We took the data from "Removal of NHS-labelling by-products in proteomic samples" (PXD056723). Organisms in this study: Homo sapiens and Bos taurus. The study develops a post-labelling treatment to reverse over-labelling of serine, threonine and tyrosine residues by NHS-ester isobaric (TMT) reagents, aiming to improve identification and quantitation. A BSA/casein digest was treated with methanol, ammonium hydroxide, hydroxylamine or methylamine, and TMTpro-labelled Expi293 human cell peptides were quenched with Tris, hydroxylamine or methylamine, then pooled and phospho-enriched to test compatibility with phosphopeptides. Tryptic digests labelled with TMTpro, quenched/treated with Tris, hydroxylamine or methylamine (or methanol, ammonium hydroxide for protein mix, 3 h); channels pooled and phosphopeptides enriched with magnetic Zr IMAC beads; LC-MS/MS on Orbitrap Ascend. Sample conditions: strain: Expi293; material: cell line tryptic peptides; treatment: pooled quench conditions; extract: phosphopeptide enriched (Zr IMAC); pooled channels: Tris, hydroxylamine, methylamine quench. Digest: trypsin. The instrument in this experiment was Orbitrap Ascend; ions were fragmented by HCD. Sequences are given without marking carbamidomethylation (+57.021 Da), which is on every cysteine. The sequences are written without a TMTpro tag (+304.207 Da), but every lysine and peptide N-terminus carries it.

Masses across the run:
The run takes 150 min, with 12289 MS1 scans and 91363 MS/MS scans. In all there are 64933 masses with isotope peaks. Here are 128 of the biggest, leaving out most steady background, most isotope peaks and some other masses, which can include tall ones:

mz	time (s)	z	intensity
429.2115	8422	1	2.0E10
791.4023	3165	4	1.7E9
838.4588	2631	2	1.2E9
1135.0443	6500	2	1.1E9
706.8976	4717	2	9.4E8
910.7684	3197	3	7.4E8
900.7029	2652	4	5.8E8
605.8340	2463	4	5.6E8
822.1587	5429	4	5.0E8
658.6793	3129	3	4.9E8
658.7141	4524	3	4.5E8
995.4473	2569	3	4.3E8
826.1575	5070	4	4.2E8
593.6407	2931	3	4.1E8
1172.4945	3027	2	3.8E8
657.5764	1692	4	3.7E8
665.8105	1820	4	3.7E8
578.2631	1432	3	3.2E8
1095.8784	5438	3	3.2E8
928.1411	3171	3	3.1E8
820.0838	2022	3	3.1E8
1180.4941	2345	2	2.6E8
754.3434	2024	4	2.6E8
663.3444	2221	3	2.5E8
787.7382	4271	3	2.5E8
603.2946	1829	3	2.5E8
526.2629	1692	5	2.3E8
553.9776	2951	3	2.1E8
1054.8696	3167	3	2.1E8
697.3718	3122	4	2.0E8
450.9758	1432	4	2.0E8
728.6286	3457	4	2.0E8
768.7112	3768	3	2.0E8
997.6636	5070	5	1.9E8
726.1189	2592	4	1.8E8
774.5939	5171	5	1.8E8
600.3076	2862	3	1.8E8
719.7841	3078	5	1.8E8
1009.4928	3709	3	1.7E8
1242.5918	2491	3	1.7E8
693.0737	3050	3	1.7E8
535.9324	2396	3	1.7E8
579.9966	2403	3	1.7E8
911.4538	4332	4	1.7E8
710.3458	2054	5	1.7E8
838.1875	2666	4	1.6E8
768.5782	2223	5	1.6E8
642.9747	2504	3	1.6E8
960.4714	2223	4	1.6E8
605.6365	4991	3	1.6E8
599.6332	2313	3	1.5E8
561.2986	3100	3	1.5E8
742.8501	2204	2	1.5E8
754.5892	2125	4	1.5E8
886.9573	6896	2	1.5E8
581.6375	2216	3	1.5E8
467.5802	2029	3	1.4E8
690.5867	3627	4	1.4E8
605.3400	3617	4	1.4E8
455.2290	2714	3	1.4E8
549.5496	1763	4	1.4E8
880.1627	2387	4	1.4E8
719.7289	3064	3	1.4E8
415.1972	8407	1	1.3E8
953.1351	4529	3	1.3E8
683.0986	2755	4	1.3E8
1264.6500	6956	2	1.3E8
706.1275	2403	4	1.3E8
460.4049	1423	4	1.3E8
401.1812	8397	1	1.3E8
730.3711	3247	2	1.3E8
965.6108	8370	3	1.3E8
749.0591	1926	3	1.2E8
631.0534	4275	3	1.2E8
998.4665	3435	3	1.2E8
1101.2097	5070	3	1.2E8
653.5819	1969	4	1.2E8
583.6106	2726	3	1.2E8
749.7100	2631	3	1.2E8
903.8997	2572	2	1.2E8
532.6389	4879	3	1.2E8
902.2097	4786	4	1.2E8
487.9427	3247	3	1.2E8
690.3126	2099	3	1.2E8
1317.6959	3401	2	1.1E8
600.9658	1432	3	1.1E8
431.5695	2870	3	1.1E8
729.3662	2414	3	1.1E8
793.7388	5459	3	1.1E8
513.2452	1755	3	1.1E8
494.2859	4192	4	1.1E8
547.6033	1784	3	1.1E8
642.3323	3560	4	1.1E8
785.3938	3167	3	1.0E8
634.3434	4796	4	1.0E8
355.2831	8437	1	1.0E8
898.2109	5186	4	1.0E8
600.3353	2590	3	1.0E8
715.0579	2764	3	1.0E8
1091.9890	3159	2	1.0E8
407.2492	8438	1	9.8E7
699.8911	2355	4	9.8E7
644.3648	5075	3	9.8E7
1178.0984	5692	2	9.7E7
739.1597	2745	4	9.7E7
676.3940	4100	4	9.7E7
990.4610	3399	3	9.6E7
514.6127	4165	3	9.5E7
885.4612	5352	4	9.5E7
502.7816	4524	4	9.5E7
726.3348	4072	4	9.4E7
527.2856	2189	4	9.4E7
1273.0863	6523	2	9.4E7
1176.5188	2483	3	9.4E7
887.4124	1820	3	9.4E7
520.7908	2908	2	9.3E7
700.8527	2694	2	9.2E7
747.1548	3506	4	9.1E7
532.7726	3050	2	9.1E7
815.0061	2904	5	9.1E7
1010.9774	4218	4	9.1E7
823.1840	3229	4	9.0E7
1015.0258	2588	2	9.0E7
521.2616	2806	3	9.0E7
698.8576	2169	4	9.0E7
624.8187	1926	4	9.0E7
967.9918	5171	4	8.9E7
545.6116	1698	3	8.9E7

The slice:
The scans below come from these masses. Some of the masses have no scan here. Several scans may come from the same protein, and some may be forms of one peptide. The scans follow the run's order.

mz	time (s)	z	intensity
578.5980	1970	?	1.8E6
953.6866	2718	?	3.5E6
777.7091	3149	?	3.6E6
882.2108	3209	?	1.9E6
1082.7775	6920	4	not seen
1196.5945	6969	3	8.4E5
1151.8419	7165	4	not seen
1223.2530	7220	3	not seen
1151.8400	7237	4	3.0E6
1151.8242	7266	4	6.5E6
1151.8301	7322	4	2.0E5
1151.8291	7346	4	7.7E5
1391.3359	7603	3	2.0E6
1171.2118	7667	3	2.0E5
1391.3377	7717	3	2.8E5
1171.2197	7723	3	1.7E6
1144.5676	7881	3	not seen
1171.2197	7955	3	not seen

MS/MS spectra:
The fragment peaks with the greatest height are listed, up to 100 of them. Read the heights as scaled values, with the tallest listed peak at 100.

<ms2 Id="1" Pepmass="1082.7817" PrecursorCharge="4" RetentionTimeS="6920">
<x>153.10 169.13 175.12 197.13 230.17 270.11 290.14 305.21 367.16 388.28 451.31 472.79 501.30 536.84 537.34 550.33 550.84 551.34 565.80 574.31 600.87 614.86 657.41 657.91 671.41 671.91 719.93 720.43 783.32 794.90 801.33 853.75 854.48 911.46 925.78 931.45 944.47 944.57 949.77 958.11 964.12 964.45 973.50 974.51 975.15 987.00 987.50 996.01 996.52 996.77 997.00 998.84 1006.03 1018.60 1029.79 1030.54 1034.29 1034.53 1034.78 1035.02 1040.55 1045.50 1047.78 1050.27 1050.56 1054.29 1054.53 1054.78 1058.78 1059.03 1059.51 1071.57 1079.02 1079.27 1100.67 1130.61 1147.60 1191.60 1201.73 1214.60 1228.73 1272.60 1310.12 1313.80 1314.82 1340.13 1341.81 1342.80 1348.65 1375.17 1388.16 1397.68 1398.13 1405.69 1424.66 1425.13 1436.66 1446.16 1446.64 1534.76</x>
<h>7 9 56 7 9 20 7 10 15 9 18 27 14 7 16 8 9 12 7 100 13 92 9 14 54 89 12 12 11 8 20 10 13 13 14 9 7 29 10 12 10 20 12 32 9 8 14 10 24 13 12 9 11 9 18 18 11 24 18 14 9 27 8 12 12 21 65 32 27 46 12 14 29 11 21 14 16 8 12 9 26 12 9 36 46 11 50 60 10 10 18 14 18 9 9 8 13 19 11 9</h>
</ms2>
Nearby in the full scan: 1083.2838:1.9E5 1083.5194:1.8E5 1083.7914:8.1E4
Call: RVVLGDGVQLPPGDYSTT(+79.97)PGGTLFSTT(+79.97)PGGTRIIYDR, probability 0.40; RVVLGDGVQLPPGDYS(+79.97)TTPGGTLFSTT(+79.97)PGGTRIIYDR, probability 0.10; RVVLGDGVQLPPGDYSTT(+79.97)PGGTLFS(+79.97)TTPGGTRIIYDR, probability 0.05; RVVLGDGVQLPPGDYST(+79.97)TPGGTLFSTT(+79.97)PGGTRIIYDR, probability 0.05
Peak annotations for the first candidate: y_1 = 175.12, int(PGD) = 270.11, y_2 = 290.14, intact tag = 305.21, int(PPGD) = 367.16, b_6++ = 472.79, b_7++ = 501.30, b_8++ = 550.84, b_8++ iso1 = 551.34, y_10-NH3++ = 565.80, y_10++ = 574.31, b_9++ = 614.86, b_10++ = 671.41, b_11++ = 719.93, b_11++ iso1 = 720.43, b_14++ = 854.48, b_6 = 944.57, y_19-H3PO4++ = 996.01, y_19-H3PO4++ iso1 = 996.52, y_9 = 1050.56, b_18-H3PO4++ = 1071.57, b_8 = 1100.67, y_10 = 1147.60, b_9 = 1228.73, a_10 = 1313.80, b_10 = 1341.81, b_10 iso1 = 1342.80

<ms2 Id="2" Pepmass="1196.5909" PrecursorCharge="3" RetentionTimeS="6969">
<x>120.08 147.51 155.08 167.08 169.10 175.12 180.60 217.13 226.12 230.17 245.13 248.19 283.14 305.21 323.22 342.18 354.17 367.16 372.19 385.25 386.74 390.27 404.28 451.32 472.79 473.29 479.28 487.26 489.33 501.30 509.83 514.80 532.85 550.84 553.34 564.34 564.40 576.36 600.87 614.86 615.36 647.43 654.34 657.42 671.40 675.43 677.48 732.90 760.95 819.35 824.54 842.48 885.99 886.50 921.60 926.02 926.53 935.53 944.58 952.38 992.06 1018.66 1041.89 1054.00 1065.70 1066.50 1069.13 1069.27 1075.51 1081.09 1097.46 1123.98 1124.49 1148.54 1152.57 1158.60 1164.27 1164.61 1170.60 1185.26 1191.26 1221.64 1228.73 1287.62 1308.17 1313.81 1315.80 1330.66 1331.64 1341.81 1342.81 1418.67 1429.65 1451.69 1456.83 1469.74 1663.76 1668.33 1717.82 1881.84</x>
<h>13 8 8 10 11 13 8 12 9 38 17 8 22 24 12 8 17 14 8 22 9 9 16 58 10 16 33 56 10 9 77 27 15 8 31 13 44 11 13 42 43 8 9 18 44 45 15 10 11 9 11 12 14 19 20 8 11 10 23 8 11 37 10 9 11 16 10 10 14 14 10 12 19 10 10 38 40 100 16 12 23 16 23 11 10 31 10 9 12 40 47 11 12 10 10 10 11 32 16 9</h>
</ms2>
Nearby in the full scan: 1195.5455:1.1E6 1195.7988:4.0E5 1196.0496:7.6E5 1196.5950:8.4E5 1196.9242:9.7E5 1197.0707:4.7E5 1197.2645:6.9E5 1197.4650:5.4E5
Call: RVVLGDGVQLPPGDYSTTPGGTLFSTT(+79.97)PGGTR, probability 0.30; RVVLGDGVQLPPGDY(+79.97)STTPGGTLFSTTPGGTR, probability 0.15; RVVLGDGVQLPPGDYSTTPGGTLFS(+79.97)TTPGGTR, probability 0.10; RVVLGDGVQLPPGDYSTT(+79.97)PGGTLFSTTPGGTR, probability 0.10
Peak annotations for the first candidate: Imm-F = 120.08, y_1 = 175.12, intact tag = 305.21, b_6++ = 472.79, y_5 = 487.26, b_7++ = 501.30, b_8++ = 550.84, b_9++ = 614.86, b_9++ iso1 = 615.36, b_10++ = 671.40, b_6 = 944.58, b_9 = 1228.73, a_10 = 1313.81, y_14-H3PO4 = 1330.66, b_10 = 1341.81, b_10 iso1 = 1342.81

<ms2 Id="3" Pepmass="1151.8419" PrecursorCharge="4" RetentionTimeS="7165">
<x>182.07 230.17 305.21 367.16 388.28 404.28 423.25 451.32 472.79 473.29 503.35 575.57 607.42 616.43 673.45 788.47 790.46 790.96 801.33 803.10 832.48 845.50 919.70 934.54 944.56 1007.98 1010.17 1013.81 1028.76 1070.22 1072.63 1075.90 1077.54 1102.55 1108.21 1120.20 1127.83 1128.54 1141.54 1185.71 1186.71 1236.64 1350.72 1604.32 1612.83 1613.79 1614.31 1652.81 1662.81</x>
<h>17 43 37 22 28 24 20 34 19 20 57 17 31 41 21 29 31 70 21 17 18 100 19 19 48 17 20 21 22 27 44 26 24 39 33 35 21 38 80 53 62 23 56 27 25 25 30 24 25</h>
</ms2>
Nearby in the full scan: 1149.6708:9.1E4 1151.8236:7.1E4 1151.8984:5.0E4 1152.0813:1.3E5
Call: VVLGDGVQLPPGDYSTT(+79.97)PGGTLFSTT(+79.97)PGGTRIIYDRK, probability 0.10; VVLGDGVQLPPGDYS(+79.97)TT(+79.97)PGGTLFSTTPGGTRIIYDRK, probability 0.10; VVLGDGVQLPPGDYSTT(+79.97)PGGTLFS(+79.97)TTPGGTRIIYDRK, probability 0.05; VVLGDGVQLPPGDYS(+79.97)TTPGGTLFSTT(+79.97)PGGTRIIYDRK, probability 0.05
Peak annotations for the first candidate: intact tag = 305.21, int(PPGD) = 367.16, b_1 = 404.28, y_1 = 451.32, b_2 = 503.35, y_2 = 607.42, b_3 = 616.43, b_4 = 673.45, b_5 = 788.47, y_11++ = 790.46, b_6 = 845.50, b_7 = 944.56, b_8 = 1072.63, b_9 = 1185.71, b_9 iso1 = 1186.71

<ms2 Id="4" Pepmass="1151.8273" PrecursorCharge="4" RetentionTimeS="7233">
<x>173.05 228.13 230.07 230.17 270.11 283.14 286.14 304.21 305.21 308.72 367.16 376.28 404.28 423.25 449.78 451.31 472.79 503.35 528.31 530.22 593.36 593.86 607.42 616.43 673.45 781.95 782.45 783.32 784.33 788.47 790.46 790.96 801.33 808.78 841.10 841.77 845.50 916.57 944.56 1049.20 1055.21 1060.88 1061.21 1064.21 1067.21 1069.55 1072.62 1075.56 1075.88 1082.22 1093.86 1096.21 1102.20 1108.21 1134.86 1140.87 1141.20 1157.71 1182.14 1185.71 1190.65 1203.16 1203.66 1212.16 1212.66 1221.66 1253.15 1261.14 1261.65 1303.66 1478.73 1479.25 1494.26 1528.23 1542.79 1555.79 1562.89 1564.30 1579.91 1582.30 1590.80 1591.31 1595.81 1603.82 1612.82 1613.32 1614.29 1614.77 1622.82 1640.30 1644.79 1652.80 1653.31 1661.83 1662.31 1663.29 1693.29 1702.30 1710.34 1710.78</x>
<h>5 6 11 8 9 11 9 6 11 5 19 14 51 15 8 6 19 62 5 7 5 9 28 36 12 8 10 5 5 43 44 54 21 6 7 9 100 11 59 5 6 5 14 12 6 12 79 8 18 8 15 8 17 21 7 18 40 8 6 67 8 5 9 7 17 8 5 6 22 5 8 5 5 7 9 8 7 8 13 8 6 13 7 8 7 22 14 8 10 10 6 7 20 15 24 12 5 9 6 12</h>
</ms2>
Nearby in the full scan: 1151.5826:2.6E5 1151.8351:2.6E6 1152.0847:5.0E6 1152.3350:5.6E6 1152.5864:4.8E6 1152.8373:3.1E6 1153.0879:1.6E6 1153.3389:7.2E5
Call: VVLGDGVQLPPGDYSTT(+79.97)PGGTLFSTT(+79.97)PGGTRIIYDRK, probability 0.20; VVLGDGVQLPPGDYSTT(+79.97)PGGTLFS(+79.97)TTPGGTRIIYDRK, probability 0.15; VVLGDGVQLPPGDYS(+79.97)TTPGGTLFSTT(+79.97)PGGTRIIYDRK, probability 0.10; VVLGDGVQLPPGDYSTT(+79.97)PGGT(+79.97)LFSTTPGGTRIIYDRK, probability 0.05
Peak annotations for the first candidate: int(GD) = 173.05, int(VQ) = 228.13, int(GDG) = 230.07, int(PGD) = 270.11, int(LGD) = 286.14, y_2++ = 304.21, intact tag = 305.21, int(PPGD) = 367.16, a_1 = 376.28, b_1 = 404.28, y_1 = 451.31, b_2 = 503.35, int(PPGDY) = 530.22, y_2 = 607.42, b_3 = 616.43, b_4 = 673.45, y_11-NH3++ = 781.95, b_5 = 788.47, y_11++ = 790.46, y_11++ iso1 = 790.96, y_20+++ = 841.10, b_6 = 845.50, a_7 = 916.57, b_7 = 944.56, b_8 = 1072.62, a_9 = 1157.71, b_9 = 1185.71, y_20-H3PO4++ = 1212.16, y_20-H3PO4++ iso1 = 1212.66, y_20++ = 1261.14, y_11-NH3 = 1562.89, y_11 = 1579.91

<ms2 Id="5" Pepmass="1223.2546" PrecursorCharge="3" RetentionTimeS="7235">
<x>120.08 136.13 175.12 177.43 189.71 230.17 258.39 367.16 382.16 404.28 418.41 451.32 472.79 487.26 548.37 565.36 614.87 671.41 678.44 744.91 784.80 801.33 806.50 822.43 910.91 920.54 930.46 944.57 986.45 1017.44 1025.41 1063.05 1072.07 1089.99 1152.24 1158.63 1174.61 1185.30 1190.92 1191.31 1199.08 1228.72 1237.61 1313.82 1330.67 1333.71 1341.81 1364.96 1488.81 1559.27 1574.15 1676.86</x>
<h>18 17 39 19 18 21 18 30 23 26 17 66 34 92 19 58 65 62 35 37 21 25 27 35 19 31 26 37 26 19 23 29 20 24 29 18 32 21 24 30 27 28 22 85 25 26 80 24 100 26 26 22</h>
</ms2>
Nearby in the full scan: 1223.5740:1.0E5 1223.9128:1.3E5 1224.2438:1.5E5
Call: RVVLGDGVQLPPGDYSTT(+79.97)PGGTLFSTT(+79.97)PGGTR, probability 0.10; RVVLGDGVQLPPGDYS(+79.97)TTPGGTLFSTT(+79.97)PGGTR, probability 0.10; RVVLGDGVQLPPGDYSTT(+79.97)PGGTLFS(+79.97)TTPGGTR, probability 0.05; RVVLGDGVQLPPGDYS(+79.97)TTPGGTLFS(+79.97)TTPGGTR, probability 0.05
Peak annotations for the first candidate: Imm-F = 120.08, y_1 = 175.12, int(PPGD) = 367.16, b_6++ = 472.79, y_5 = 487.26, b_9++ = 614.87, b_10++ = 671.41, b_6 = 944.57, b_9 = 1228.72, a_10 = 1313.82, y_14-H3PO4 = 1330.67, b_10 = 1341.81

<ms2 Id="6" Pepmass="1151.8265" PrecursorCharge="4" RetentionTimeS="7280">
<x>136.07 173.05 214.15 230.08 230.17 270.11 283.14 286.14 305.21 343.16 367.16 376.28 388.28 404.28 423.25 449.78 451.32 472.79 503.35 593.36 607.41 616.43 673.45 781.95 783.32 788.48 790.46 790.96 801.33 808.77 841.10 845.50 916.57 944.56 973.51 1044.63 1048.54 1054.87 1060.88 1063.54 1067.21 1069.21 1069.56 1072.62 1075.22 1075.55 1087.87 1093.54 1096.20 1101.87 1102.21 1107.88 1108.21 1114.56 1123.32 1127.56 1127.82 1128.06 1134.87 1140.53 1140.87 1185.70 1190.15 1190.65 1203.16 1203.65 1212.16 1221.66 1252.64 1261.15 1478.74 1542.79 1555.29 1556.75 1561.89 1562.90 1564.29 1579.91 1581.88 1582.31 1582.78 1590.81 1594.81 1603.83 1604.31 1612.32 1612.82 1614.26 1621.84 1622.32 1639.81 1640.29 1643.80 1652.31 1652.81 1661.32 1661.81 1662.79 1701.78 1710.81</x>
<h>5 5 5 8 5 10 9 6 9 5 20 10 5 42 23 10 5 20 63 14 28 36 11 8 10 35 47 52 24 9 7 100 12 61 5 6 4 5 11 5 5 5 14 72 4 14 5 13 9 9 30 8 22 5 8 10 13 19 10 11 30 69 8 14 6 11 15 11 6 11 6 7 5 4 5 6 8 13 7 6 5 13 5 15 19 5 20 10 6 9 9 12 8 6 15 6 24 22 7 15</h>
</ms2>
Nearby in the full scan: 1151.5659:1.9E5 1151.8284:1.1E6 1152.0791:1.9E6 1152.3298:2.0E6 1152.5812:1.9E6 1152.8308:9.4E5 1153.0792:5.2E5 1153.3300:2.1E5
Call: VVLGDGVQLPPGDYSTT(+79.97)PGGTLFSTT(+79.97)PGGTRIIYDRK, probability 0.35; VVLGDGVQLPPGDYSTT(+79.97)PGGTLFS(+79.97)TTPGGTRIIYDRK, probability 0.15; VVLGDGVQLPPGDYS(+79.97)TTPGGTLFSTT(+79.97)PGGTRIIYDRK, probability 0.10; VVLGDGVQLPPGDYSTT(+79.97)PGGTLFST(+79.97)TPGGTRIIYDRK, probability 0.05
Peak annotations for the first candidate: Imm-Y = 136.07, int(GD) = 173.05, int(GDG) = 230.08, int(PGD) = 270.11, int(LGD) = 286.14, intact tag = 305.21, int(LGDG) = 343.16, int(PPGD) = 367.16, a_1 = 376.28, b_1 = 404.28, y_1 = 451.32, b_2 = 503.35, y_2 = 607.41, b_3 = 616.43, b_4 = 673.45, y_11-NH3++ = 781.95, b_5 = 788.48, y_11++ = 790.46, y_11++ iso1 = 790.96, y_20+++ = 841.10, b_6 = 845.50, a_7 = 916.57, b_7 = 944.56, a_8 = 1044.63, y_15++ = 1048.54, b_8 = 1072.62, y_28+++ = 1140.53, y_28+++ iso1 = 1140.87, b_9 = 1185.70, y_20-H3PO4++ = 1212.16, y_20-NH3++ = 1252.64, y_20++ = 1261.15, y_11-H2O = 1561.89, y_11-H2O iso1 = 1562.90, y_11 = 1579.91, y_28-H3PO4++ = 1661.32, y_28-NH3++ = 1701.78

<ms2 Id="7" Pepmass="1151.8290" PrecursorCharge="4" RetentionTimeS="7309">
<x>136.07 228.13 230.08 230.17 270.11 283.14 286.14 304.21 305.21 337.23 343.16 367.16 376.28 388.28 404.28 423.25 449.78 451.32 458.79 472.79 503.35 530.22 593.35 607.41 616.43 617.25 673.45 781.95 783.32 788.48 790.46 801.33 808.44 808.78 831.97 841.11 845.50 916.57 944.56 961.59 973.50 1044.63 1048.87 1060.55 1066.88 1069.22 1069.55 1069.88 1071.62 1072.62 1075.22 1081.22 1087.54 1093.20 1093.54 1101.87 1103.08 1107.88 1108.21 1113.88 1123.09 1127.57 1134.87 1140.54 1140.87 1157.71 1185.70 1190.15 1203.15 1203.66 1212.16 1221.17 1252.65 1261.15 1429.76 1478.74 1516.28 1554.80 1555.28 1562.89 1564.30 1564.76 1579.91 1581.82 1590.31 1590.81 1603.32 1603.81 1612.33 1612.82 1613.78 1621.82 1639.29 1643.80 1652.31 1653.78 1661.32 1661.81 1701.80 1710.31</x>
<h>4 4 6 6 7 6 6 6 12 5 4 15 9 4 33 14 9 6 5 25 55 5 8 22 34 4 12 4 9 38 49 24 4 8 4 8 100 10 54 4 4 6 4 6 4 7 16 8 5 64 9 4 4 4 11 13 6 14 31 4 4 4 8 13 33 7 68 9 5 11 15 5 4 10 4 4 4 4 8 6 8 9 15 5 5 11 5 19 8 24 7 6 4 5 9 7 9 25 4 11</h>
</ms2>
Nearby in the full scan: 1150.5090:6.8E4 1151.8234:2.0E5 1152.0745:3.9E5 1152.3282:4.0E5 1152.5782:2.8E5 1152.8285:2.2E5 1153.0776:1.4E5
Call: VVLGDGVQLPPGDYSTT(+79.97)PGGTLFSTT(+79.97)PGGTRIIYDRK, probability 0.40; VVLGDGVQLPPGDYS(+79.97)TTPGGTLFSTT(+79.97)PGGTRIIYDRK, probability 0.15; VVLGDGVQLPPGDY(+79.97)STTPGGTLFSTT(+79.97)PGGTRIIYDRK, probability 0.05; VVLGDGVQLPPGDYSTT(+79.97)PGGTLFS(+79.97)TTPGGTRIIYDRK, probability 0.05
Peak annotations for the first candidate: Imm-Y = 136.07, int(VQ) = 228.13, int(GDG) = 230.08, int(PGD) = 270.11, int(LGD) = 286.14, y_2++ = 304.21, intact tag = 305.21, int(LGDG) = 343.16, int(PPGD) = 367.16, a_1 = 376.28, b_1 = 404.28, y_1 = 451.32, b_2 = 503.35, int(PPGDY) = 530.22, y_2 = 607.41, b_3 = 616.43, int(PPGDYS) = 617.25, b_4 = 673.45, y_11-NH3++ = 781.95, b_5 = 788.48, y_11++ = 790.46, y_12-H3PO4++ = 831.97, y_20+++ = 841.11, b_6 = 845.50, a_7 = 916.57, b_7 = 944.56, a_8 = 1044.63, b_8 = 1072.62, y_28+++ = 1140.54, y_28+++ iso1 = 1140.87, a_9 = 1157.71, b_9 = 1185.70, y_20-H3PO4++ = 1212.16, y_20++ = 1261.15, y_11-NH3 = 1562.89, y_11 = 1579.91, y_28-H3PO4++ = 1661.32, y_28-H3PO4++ iso1 = 1661.81, y_28-NH3++ = 1701.80

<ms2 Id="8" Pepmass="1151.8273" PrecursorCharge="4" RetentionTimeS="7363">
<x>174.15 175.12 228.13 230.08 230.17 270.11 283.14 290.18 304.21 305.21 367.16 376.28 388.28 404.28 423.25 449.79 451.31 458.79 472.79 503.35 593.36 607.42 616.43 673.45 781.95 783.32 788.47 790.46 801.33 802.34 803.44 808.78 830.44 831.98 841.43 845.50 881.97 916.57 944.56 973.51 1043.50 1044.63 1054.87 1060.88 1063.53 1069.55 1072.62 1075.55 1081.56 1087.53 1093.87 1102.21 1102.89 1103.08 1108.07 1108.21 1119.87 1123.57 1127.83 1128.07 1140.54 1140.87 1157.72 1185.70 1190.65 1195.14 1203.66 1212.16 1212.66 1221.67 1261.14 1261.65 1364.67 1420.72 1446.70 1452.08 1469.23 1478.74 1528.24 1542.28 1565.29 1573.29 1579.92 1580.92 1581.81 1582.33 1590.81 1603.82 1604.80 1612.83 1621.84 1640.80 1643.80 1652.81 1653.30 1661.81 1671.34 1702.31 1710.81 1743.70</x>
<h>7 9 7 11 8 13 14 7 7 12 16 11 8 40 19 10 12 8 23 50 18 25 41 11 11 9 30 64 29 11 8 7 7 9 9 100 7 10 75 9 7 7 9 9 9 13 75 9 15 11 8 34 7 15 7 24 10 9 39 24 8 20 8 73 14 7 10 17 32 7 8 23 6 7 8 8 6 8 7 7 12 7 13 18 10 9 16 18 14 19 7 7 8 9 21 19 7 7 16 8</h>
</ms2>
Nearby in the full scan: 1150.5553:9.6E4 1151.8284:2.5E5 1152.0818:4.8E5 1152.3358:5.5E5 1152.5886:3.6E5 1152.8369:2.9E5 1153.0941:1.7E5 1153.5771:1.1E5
Call: VVLGDGVQLPPGDYSTT(+79.97)PGGTLFSTT(+79.97)PGGTRIIYDRK, probability 0.45; VVLGDGVQLPPGDYS(+79.97)TTPGGTLFSTT(+79.97)PGGTRIIYDRK, probability 0.15; VVLGDGVQLPPGDY(+79.97)STTPGGTLFSTT(+79.97)PGGTRIIYDRK, probability 0.05; VVLGDGVQLPPGDYST(+79.97)TPGGTLFSTT(+79.97)PGGTRIIYDRK, probability 0.05
Peak annotations for the first candidate: int(VQ) = 228.13, int(GDG) = 230.08, int(PGD) = 270.11, y_2++ = 304.21, intact tag = 305.21, int(PPGD) = 367.16, a_1 = 376.28, b_1 = 404.28, y_1 = 451.31, b_2 = 503.35, y_2 = 607.42, b_3 = 616.43, b_4 = 673.45, y_11-NH3++ = 781.95, b_5 = 788.47, y_11++ = 790.46, y_12-H3PO4++ = 831.98, b_6 = 845.50, a_7 = 916.57, b_7 = 944.56, a_8 = 1044.63, b_8 = 1072.62, y_28+++ = 1140.54, y_28+++ iso1 = 1140.87, a_9 = 1157.72, b_9 = 1185.70, y_20-H3PO4++ = 1212.16, y_20-H3PO4++ iso1 = 1212.66, y_20++ = 1261.14, y_20++ iso1 = 1261.65, y_11 = 1579.92, y_11 iso1 = 1580.92

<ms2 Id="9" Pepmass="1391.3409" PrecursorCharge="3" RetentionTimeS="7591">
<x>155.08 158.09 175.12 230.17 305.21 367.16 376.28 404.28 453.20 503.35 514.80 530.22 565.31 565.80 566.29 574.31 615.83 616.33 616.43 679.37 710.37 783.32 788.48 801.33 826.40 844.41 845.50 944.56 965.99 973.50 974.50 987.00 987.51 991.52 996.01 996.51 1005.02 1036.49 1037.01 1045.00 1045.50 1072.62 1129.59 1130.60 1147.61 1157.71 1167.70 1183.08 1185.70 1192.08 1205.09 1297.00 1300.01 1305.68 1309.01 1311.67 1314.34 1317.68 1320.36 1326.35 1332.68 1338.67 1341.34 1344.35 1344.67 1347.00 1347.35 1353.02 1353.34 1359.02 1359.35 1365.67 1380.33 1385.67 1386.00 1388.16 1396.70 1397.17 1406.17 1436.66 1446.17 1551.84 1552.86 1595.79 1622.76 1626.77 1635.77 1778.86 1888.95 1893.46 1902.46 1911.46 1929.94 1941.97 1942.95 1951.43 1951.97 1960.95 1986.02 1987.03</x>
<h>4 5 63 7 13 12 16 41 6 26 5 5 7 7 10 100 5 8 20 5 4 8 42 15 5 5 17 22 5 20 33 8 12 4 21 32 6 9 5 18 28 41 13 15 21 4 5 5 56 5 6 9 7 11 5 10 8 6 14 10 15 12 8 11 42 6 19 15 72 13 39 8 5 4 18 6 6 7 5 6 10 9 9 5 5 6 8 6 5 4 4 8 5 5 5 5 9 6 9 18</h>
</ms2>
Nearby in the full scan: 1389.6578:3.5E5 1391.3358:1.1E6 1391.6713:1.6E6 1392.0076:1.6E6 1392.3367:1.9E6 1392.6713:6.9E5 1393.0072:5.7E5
Call: VVLGDGVQLPPGDYSTT(+79.97)PGGTLFSTT(+79.97)PGGTRIIYDR, probability 0.50; VVLGDGVQLPPGDYS(+79.97)TTPGGTLFSTT(+79.97)PGGTRIIYDR, probability 0.10; VVLGDGVQLPPGDYSTT(+79.97)PGGTLFS(+79.97)TTPGGTRIIYDR, probability 0.10
Peak annotations for the first candidate: int(PG) = 155.08, y_1-NH3 = 158.09, y_1 = 175.12, intact tag = 305.21, int(PPGD) = 367.16, a_1 = 376.28, b_1 = 404.28, y_3 = 453.20, b_2 = 503.35, int(PPGDY) = 530.22, y_10-H2O++ = 565.31, y_10-NH3++ = 565.80, y_4 = 566.29, y_10++ = 574.31, y_11-H3PO4++ = 615.83, b_3 = 616.43, y_5 = 679.37, b_5 = 788.48, b_6 = 845.50, b_7 = 944.56, y_19-H3PO4++ = 996.01, y_19-H3PO4++ iso1 = 996.51, y_19-NH3++ = 1036.49, y_19++ = 1045.00, y_19++ iso1 = 1045.50, b_8 = 1072.62, y_10-H2O = 1129.59, y_10-H2O iso1 = 1130.60, y_10 = 1147.61, a_9 = 1157.71, b_9-H2O = 1167.70, b_9 = 1185.70, parent-NH3+++ = 1385.67, parent-NH3+++ iso1 = 1386.00, b_13 = 1551.84, b_17-H3PO4 = 1986.02, b_17-H3PO4 iso1 = 1987.03

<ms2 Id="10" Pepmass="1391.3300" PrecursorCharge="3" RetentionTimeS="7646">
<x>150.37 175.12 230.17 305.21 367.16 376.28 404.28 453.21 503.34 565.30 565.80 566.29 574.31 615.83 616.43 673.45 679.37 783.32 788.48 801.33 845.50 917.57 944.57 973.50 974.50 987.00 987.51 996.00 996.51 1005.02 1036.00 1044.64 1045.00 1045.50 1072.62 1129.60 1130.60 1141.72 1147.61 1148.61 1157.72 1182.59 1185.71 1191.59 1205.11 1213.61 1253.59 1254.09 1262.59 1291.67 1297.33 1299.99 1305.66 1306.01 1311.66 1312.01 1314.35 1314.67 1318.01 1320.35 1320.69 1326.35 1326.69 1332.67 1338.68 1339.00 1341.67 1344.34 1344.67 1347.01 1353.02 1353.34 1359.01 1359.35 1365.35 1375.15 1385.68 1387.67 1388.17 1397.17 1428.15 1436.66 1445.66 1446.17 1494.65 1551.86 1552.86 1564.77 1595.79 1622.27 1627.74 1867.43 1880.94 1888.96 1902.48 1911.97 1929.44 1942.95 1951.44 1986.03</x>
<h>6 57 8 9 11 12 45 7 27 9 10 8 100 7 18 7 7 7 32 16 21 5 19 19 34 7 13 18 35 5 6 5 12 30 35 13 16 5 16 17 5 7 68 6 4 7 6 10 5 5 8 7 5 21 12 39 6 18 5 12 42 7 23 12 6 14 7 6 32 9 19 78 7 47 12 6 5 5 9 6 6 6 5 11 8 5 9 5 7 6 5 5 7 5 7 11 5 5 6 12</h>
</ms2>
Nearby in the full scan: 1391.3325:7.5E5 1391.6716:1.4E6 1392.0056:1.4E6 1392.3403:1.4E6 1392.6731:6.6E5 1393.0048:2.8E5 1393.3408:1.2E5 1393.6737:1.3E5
Call: VVLGDGVQLPPGDYSTT(+79.97)PGGTLFSTT(+79.97)PGGTRIIYDR, probability 0.50; VVLGDGVQLPPGDYS(+79.97)TTPGGTLFSTT(+79.97)PGGTRIIYDR, probability 0.15; VVLGDGVQLPPGDYSTT(+79.97)PGGTLFS(+79.97)TTPGGTRIIYDR, probability 0.10; VVLGDGVQLPPGDYST(+79.97)TPGGTLFSTT(+79.97)PGGTRIIYDR, probability 0.05
Peak annotations for the first candidate: y_1 = 175.12, intact tag = 305.21, int(PPGD) = 367.16, a_1 = 376.28, b_1 = 404.28, y_3 = 453.21, b_2 = 503.34, y_10-H2O++ = 565.30, y_10-NH3++ = 565.80, y_4 = 566.29, y_10++ = 574.31, y_11-H3PO4++ = 615.83, b_3 = 616.43, b_4 = 673.45, y_5 = 679.37, b_5 = 788.48, b_6 = 845.50, b_7 = 944.57, y_19-H3PO4++ = 996.00, y_19-H3PO4++ iso1 = 996.51, y_19-H2O++ = 1036.00, y_19++ = 1045.00, b_8 = 1072.62, y_10-H2O = 1129.60, y_10-H2O iso1 = 1130.60, y_10 = 1147.61, y_10 iso1 = 1148.61, b_9 = 1185.71, b_13 = 1551.86, b_13 iso1 = 1552.86, b_17-H3PO4 = 1986.03

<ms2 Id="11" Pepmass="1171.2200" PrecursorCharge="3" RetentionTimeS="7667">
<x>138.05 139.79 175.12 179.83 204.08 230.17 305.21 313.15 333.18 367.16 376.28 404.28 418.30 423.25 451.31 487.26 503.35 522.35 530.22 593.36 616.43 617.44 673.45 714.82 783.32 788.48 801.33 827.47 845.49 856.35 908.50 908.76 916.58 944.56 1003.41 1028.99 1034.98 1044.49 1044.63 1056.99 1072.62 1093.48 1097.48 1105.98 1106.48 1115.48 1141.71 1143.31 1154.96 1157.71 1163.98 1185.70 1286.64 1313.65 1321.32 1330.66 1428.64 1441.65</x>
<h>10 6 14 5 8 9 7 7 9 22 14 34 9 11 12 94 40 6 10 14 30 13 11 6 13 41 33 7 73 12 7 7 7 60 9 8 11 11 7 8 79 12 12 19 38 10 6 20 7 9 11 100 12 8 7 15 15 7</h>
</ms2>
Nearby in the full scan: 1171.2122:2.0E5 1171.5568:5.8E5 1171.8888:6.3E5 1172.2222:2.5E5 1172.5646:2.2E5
Call: VVLGDGVQLPPGDYSTT(+79.97)PGGTLFSTT(+79.97)PGGTR, probability 0.35; VVLGDGVQLPPGDYS(+79.97)TTPGGTLFSTT(+79.97)PGGTR, probability 0.15; VVLGDGVQLPPGDYSTT(+79.97)PGGTLFS(+79.97)TTPGGTR, probability 0.15; VVLGDGVQLPPGDY(+79.97)STTPGGTLFSTT(+79.97)PGGTR, probability 0.05
Peak annotations for the first candidate: y_1 = 175.12, intact tag = 305.21, int(PGGT) = 313.15, y_3 = 333.18, int(PPGD) = 367.16, a_1 = 376.28, b_1 = 404.28, y_5 = 487.26, b_2 = 503.35, int(PPGDY) = 530.22, b_3 = 616.43, b_4 = 673.45, y_14++ = 714.82, b_5 = 788.48, b_6 = 845.49, y_8 = 856.35, a_7 = 916.58, b_7 = 944.56, y_9 = 1003.41, a_8 = 1044.63, b_8 = 1072.62, y_22-H2O++ = 1154.96, a_9 = 1157.71, y_22++ = 1163.98, b_9 = 1185.70, y_14-H3PO4 = 1330.66, y_14 = 1428.64

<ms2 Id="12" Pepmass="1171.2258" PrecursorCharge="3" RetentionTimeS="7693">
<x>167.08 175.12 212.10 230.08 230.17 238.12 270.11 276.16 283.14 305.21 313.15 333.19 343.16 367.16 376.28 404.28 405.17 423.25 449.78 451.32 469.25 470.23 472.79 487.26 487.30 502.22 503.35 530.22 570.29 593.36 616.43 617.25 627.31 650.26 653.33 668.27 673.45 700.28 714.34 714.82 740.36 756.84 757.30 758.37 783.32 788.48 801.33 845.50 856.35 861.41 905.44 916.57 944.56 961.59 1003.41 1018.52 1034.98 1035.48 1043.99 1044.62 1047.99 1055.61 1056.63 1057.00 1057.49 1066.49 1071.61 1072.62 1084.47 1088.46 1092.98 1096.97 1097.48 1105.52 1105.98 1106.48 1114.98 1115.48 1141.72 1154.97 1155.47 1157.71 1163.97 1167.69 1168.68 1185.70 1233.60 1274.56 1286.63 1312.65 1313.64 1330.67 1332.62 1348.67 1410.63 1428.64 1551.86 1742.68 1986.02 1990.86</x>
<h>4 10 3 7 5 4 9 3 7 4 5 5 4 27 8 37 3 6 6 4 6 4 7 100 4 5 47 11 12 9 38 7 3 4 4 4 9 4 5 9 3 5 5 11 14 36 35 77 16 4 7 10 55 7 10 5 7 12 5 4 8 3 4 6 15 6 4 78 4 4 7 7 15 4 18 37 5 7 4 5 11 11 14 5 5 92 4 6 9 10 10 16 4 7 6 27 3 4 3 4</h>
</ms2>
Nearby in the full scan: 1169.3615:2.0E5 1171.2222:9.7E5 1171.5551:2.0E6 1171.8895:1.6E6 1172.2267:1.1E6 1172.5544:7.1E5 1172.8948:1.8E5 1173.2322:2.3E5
Call: VVLGDGVQLPPGDYSTT(+79.97)PGGTLFSTT(+79.97)PGGTR, probability 0.55; VVLGDGVQLPPGDYS(+79.97)TTPGGTLFSTT(+79.97)PGGTR, probability 0.25; VVLGDGVQLPPGDYST(+79.97)TPGGTLFSTT(+79.97)PGGTR, probability 0.10; VVLGDGVQLPPGDY(+79.97)STTPGGTLFSTT(+79.97)PGGTR, probability 0.05
Peak annotations for the first candidate: y_1 = 175.12, int(PGG) = 212.10, int(GDG) = 230.08, int(PGD) = 270.11, y_2 = 276.16, intact tag = 305.21, int(PGGT) = 313.15, y_3 = 333.19, int(LGDG) = 343.16, int(PPGD) = 367.16, a_1 = 376.28, b_1 = 404.28, y_5-H2O = 469.25, y_5-NH3 = 470.23, y_5 = 487.26, b_2 = 503.35, int(PPGDY) = 530.22, y_6-H3PO4 = 570.29, b_3 = 616.43, int(PPGDYS) = 617.25, y_6-H2O = 650.26, y_6 = 668.27, b_4 = 673.45, y_14++ = 714.82, y_8-H3PO4 = 758.37, b_5 = 788.48, b_6 = 845.50, y_8 = 856.35, y_9-H3PO4 = 905.44, a_7 = 916.57, b_7 = 944.56, y_9 = 1003.41, y_10-H3PO4 = 1018.52, b_8 = 1072.62, y_22-H3PO4++ = 1114.98, y_22-H3PO4++ iso1 = 1115.48, y_22-H2O++ = 1154.97, y_22-NH3++ = 1155.47, a_9 = 1157.71, y_22++ = 1163.97, b_9-H2O = 1167.69, b_9-NH3 = 1168.68, b_9 = 1185.70, y_13-H3PO4 = 1233.60, y_12 = 1274.56, y_14-H3PO4 = 1330.67, y_14-H2O = 1410.63, y_14 = 1428.64, b_13 = 1551.86, b_17-H3PO4 = 1986.02

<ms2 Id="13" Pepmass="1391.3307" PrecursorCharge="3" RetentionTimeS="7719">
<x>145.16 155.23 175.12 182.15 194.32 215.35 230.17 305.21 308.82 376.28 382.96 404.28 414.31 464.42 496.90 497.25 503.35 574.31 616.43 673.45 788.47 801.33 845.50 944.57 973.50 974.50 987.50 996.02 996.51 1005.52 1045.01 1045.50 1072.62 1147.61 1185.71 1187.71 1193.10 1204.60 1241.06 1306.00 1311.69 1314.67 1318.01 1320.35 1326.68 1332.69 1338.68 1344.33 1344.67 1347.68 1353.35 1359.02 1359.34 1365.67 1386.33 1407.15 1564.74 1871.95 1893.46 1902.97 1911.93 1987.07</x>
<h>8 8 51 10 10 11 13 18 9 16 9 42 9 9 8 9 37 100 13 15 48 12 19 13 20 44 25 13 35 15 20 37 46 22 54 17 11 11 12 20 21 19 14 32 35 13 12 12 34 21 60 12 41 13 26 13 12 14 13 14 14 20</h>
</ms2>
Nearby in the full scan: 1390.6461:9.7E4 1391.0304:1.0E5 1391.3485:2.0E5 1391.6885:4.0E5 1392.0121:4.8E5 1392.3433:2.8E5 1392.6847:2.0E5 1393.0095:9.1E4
Call: VVLGDGVQLPPGDYSTT(+79.97)PGGTLFSTT(+79.97)PGGTRIIYDR, probability 0.35; VVLGDGVQLPPGDYSTT(+79.97)PGGTLFS(+79.97)TTPGGTRIIYDR, probability 0.10; VVLGDGVQLPPGDYS(+79.97)TTPGGTLFSTT(+79.97)PGGTRIIYDR, probability 0.10; VVLGDGVQLPPGDYSTT(+79.97)PGGT(+79.97)LFSTTPGGTRIIYDR, probability 0.05
Peak annotations for the first candidate: y_1 = 175.12, intact tag = 305.21, a_1 = 376.28, b_1 = 404.28, b_2 = 503.35, y_10++ = 574.31, b_3 = 616.43, b_4 = 673.45, b_5 = 788.47, b_6 = 845.50, b_7 = 944.57, y_19-H3PO4++ = 996.02, y_19++ = 1045.01, b_8 = 1072.62, y_10 = 1147.61, b_9 = 1185.71, b_16 = 1902.97

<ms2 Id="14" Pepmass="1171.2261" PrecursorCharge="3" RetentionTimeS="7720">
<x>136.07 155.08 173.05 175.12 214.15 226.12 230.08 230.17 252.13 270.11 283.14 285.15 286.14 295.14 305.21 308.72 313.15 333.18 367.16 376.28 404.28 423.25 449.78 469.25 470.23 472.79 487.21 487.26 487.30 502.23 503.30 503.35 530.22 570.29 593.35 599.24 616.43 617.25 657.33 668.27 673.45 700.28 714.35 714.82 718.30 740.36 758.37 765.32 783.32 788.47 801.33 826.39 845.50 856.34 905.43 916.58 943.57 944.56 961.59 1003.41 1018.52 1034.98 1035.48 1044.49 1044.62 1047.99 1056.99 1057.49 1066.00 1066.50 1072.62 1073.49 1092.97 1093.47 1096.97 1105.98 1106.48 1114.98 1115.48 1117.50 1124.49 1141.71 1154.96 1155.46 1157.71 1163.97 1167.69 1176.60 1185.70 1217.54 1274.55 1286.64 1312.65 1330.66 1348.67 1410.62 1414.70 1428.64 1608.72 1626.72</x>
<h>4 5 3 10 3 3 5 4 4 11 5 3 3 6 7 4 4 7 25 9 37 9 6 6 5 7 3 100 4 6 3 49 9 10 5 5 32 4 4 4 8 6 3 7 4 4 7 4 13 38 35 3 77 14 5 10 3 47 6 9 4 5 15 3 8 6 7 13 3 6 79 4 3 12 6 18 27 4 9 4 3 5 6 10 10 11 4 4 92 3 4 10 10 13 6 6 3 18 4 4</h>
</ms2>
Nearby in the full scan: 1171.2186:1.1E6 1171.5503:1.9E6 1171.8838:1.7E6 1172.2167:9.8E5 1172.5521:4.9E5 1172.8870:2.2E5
Call: VVLGDGVQLPPGDYSTT(+79.97)PGGTLFSTT(+79.97)PGGTR, probability 0.55; VVLGDGVQLPPGDYS(+79.97)TTPGGTLFSTT(+79.97)PGGTR, probability 0.20; VVLGDGVQLPPGDY(+79.97)STTPGGTLFSTT(+79.97)PGGTR, probability 0.10; VVLGDGVQLPPGDYST(+79.97)TPGGTLFSTT(+79.97)PGGTR, probability 0.10
Peak annotations for the first candidate: Imm-Y = 136.07, int(PG) = 155.08, int(GD) = 173.05, y_1 = 175.12, int(GDG) = 230.08, int(PPG) = 252.13, int(PGD) = 270.11, int(GVQ) = 285.15, int(LGD) = 286.14, intact tag = 305.21, int(PGGT) = 313.15, y_3 = 333.18, int(PPGD) = 367.16, a_1 = 376.28, b_1 = 404.28, y_5-H2O = 469.25, y_5-NH3 = 470.23, y_5 = 487.26, b_2 = 503.35, int(PPGDY) = 530.22, y_6-H3PO4 = 570.29, b_3 = 616.43, int(PPGDYS) = 617.25, y_6 = 668.27, b_4 = 673.45, y_14++ = 714.82, y_8-H3PO4 = 758.37, b_5 = 788.47, b_6 = 845.50, y_8 = 856.34, y_9-H3PO4 = 905.43, b_7 = 944.56, y_9 = 1003.41, y_10-H3PO4 = 1018.52, a_8 = 1044.62, b_8 = 1072.62, y_22-H3PO4++ = 1114.98, y_22-H3PO4++ iso1 = 1115.48, y_22-H2O++ = 1154.96, y_22-NH3++ = 1155.46, a_9 = 1157.71, y_22++ = 1163.97, b_9-H2O = 1167.69, y_12-H3PO4 = 1176.60, b_9 = 1185.70, y_11 = 1217.54, y_12 = 1274.55, y_14-H3PO4 = 1330.66, y_14-H2O = 1410.62, y_14 = 1428.64

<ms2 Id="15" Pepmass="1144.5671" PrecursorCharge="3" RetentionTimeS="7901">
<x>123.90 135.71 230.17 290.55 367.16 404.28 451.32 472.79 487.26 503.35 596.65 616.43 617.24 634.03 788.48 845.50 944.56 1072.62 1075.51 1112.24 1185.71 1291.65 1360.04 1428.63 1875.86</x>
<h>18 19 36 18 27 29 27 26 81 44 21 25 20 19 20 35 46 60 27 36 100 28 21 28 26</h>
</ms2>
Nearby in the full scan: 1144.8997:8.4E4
Call: VVLGDGVQLPPGDYSTTPGGTLFSTT(+79.97)PGGTR, probability 0.40; VVLGDGVQLPPGDYSTTPGGTLFS(+79.97)TTPGGTR, probability 0.30; VVLGDGVQLPPGDYSTTPGGTLFST(+79.97)TPGGTR, probability 0.10; VVLGDGVQLPPGDYSTTPGGT(+79.97)LFSTTPGGTR, probability 0.05
Peak annotations for the first candidate: int(PPGD) = 367.16, b_1 = 404.28, y_5 = 487.26, b_2 = 503.35, b_3 = 616.43, b_5 = 788.48, b_6 = 845.50, b_7 = 944.56, b_8 = 1072.62, b_9 = 1185.71, y_14 = 1428.63

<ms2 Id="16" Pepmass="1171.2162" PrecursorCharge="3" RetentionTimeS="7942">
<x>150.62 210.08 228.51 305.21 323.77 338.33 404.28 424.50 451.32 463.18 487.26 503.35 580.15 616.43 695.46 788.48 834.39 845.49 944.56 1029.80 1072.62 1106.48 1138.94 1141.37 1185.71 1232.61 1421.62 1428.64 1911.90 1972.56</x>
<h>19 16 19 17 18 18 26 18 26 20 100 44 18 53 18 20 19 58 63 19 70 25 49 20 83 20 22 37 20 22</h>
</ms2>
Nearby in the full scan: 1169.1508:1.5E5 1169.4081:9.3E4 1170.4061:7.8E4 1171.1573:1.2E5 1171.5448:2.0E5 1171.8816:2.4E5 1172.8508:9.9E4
Call: VVLGDGVQLPPGDYSTT(+79.97)PGGTLFSTT(+79.97)PGGTR, probability 0.20; VVLGDGVQLPPGDYSTT(+79.97)PGGTLFS(+79.97)TTPGGTR, probability 0.15; VVLGDGVQLPPGDYS(+79.97)TTPGGTLFSTT(+79.97)PGGTR, probability 0.10; VVLGDGVQLPPGDYS(+79.97)TTPGGTLFS(+79.97)TTPGGTR, probability 0.10
Peak annotations for the first candidate: intact tag = 305.21, b_1 = 404.28, y_5 = 487.26, b_2 = 503.35, b_3 = 616.43, b_5 = 788.48, b_6 = 845.49, b_7 = 944.56, b_8 = 1072.62, b_9 = 1185.71, y_14 = 1428.64

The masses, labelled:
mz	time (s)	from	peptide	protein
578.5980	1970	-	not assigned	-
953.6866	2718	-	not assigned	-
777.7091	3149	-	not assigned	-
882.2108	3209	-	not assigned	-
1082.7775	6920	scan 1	RVVLGDGVQLPPGDYSTT(+79.97)PGGTLFSTT(+79.97)PGGTRIIYDR (only a guess)	EIF4EBP1, if the peptide is right
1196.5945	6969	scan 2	RVVLGDGVQLPPGDYSTTPGGTLFSTT(+79.97)PGGTR (only a guess)	EIF4EBP1, if the peptide is right
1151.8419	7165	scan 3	VVLGDGVQLPPGDYSTT(+79.97)PGGTLFSTT(+79.97)PGGTRIIYDRK (only a guess)	EIF4EBP1, if the peptide is right
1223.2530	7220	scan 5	RVVLGDGVQLPPGDYSTT(+79.97)PGGTLFSTT(+79.97)PGGTR (only a guess)	EIF4EBP1, if the peptide is right
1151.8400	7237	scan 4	VVLGDGVQLPPGDYSTT(+79.97)PGGTLFSTT(+79.97)PGGTRIIYDRK (only a guess)	EIF4EBP1, if the peptide is right
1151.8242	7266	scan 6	VVLGDGVQLPPGDYSTT(+79.97)PGGTLFSTT(+79.97)PGGTRIIYDRK (only a guess)	EIF4EBP1, if the peptide is right
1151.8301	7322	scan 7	VVLGDGVQLPPGDYSTT(+79.97)PGGTLFSTT(+79.97)PGGTRIIYDRK (only a guess)	EIF4EBP1, if the peptide is right
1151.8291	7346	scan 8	VVLGDGVQLPPGDYSTT(+79.97)PGGTLFSTT(+79.97)PGGTRIIYDRK (only a guess)	EIF4EBP1, if the peptide is right
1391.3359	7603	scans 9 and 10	VVLGDGVQLPPGDYSTT(+79.97)PGGTLFSTT(+79.97)PGGTRIIYDR (uncertain)	EIF4EBP1, if the peptide is right
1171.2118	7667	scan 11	VVLGDGVQLPPGDYSTT(+79.97)PGGTLFSTT(+79.97)PGGTR (only a guess)	EIF4EBP1, if the peptide is right
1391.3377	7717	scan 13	VVLGDGVQLPPGDYSTT(+79.97)PGGTLFSTT(+79.97)PGGTRIIYDR (only a guess)	EIF4EBP1, if the peptide is right
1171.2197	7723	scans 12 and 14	VVLGDGVQLPPGDYSTT(+79.97)PGGTLFSTT(+79.97)PGGTR (site uncertain)	EIF4EBP1
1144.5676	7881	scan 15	VVLGDGVQLPPGDYSTTPGGTLFSTT(+79.97)PGGTR (site uncertain)	EIF4EBP1
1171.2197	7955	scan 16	VVLGDGVQLPPGDYSTT(+79.97)PGGTLFSTT(+79.97)PGGTR (only a guess)	EIF4EBP1, if the peptide is right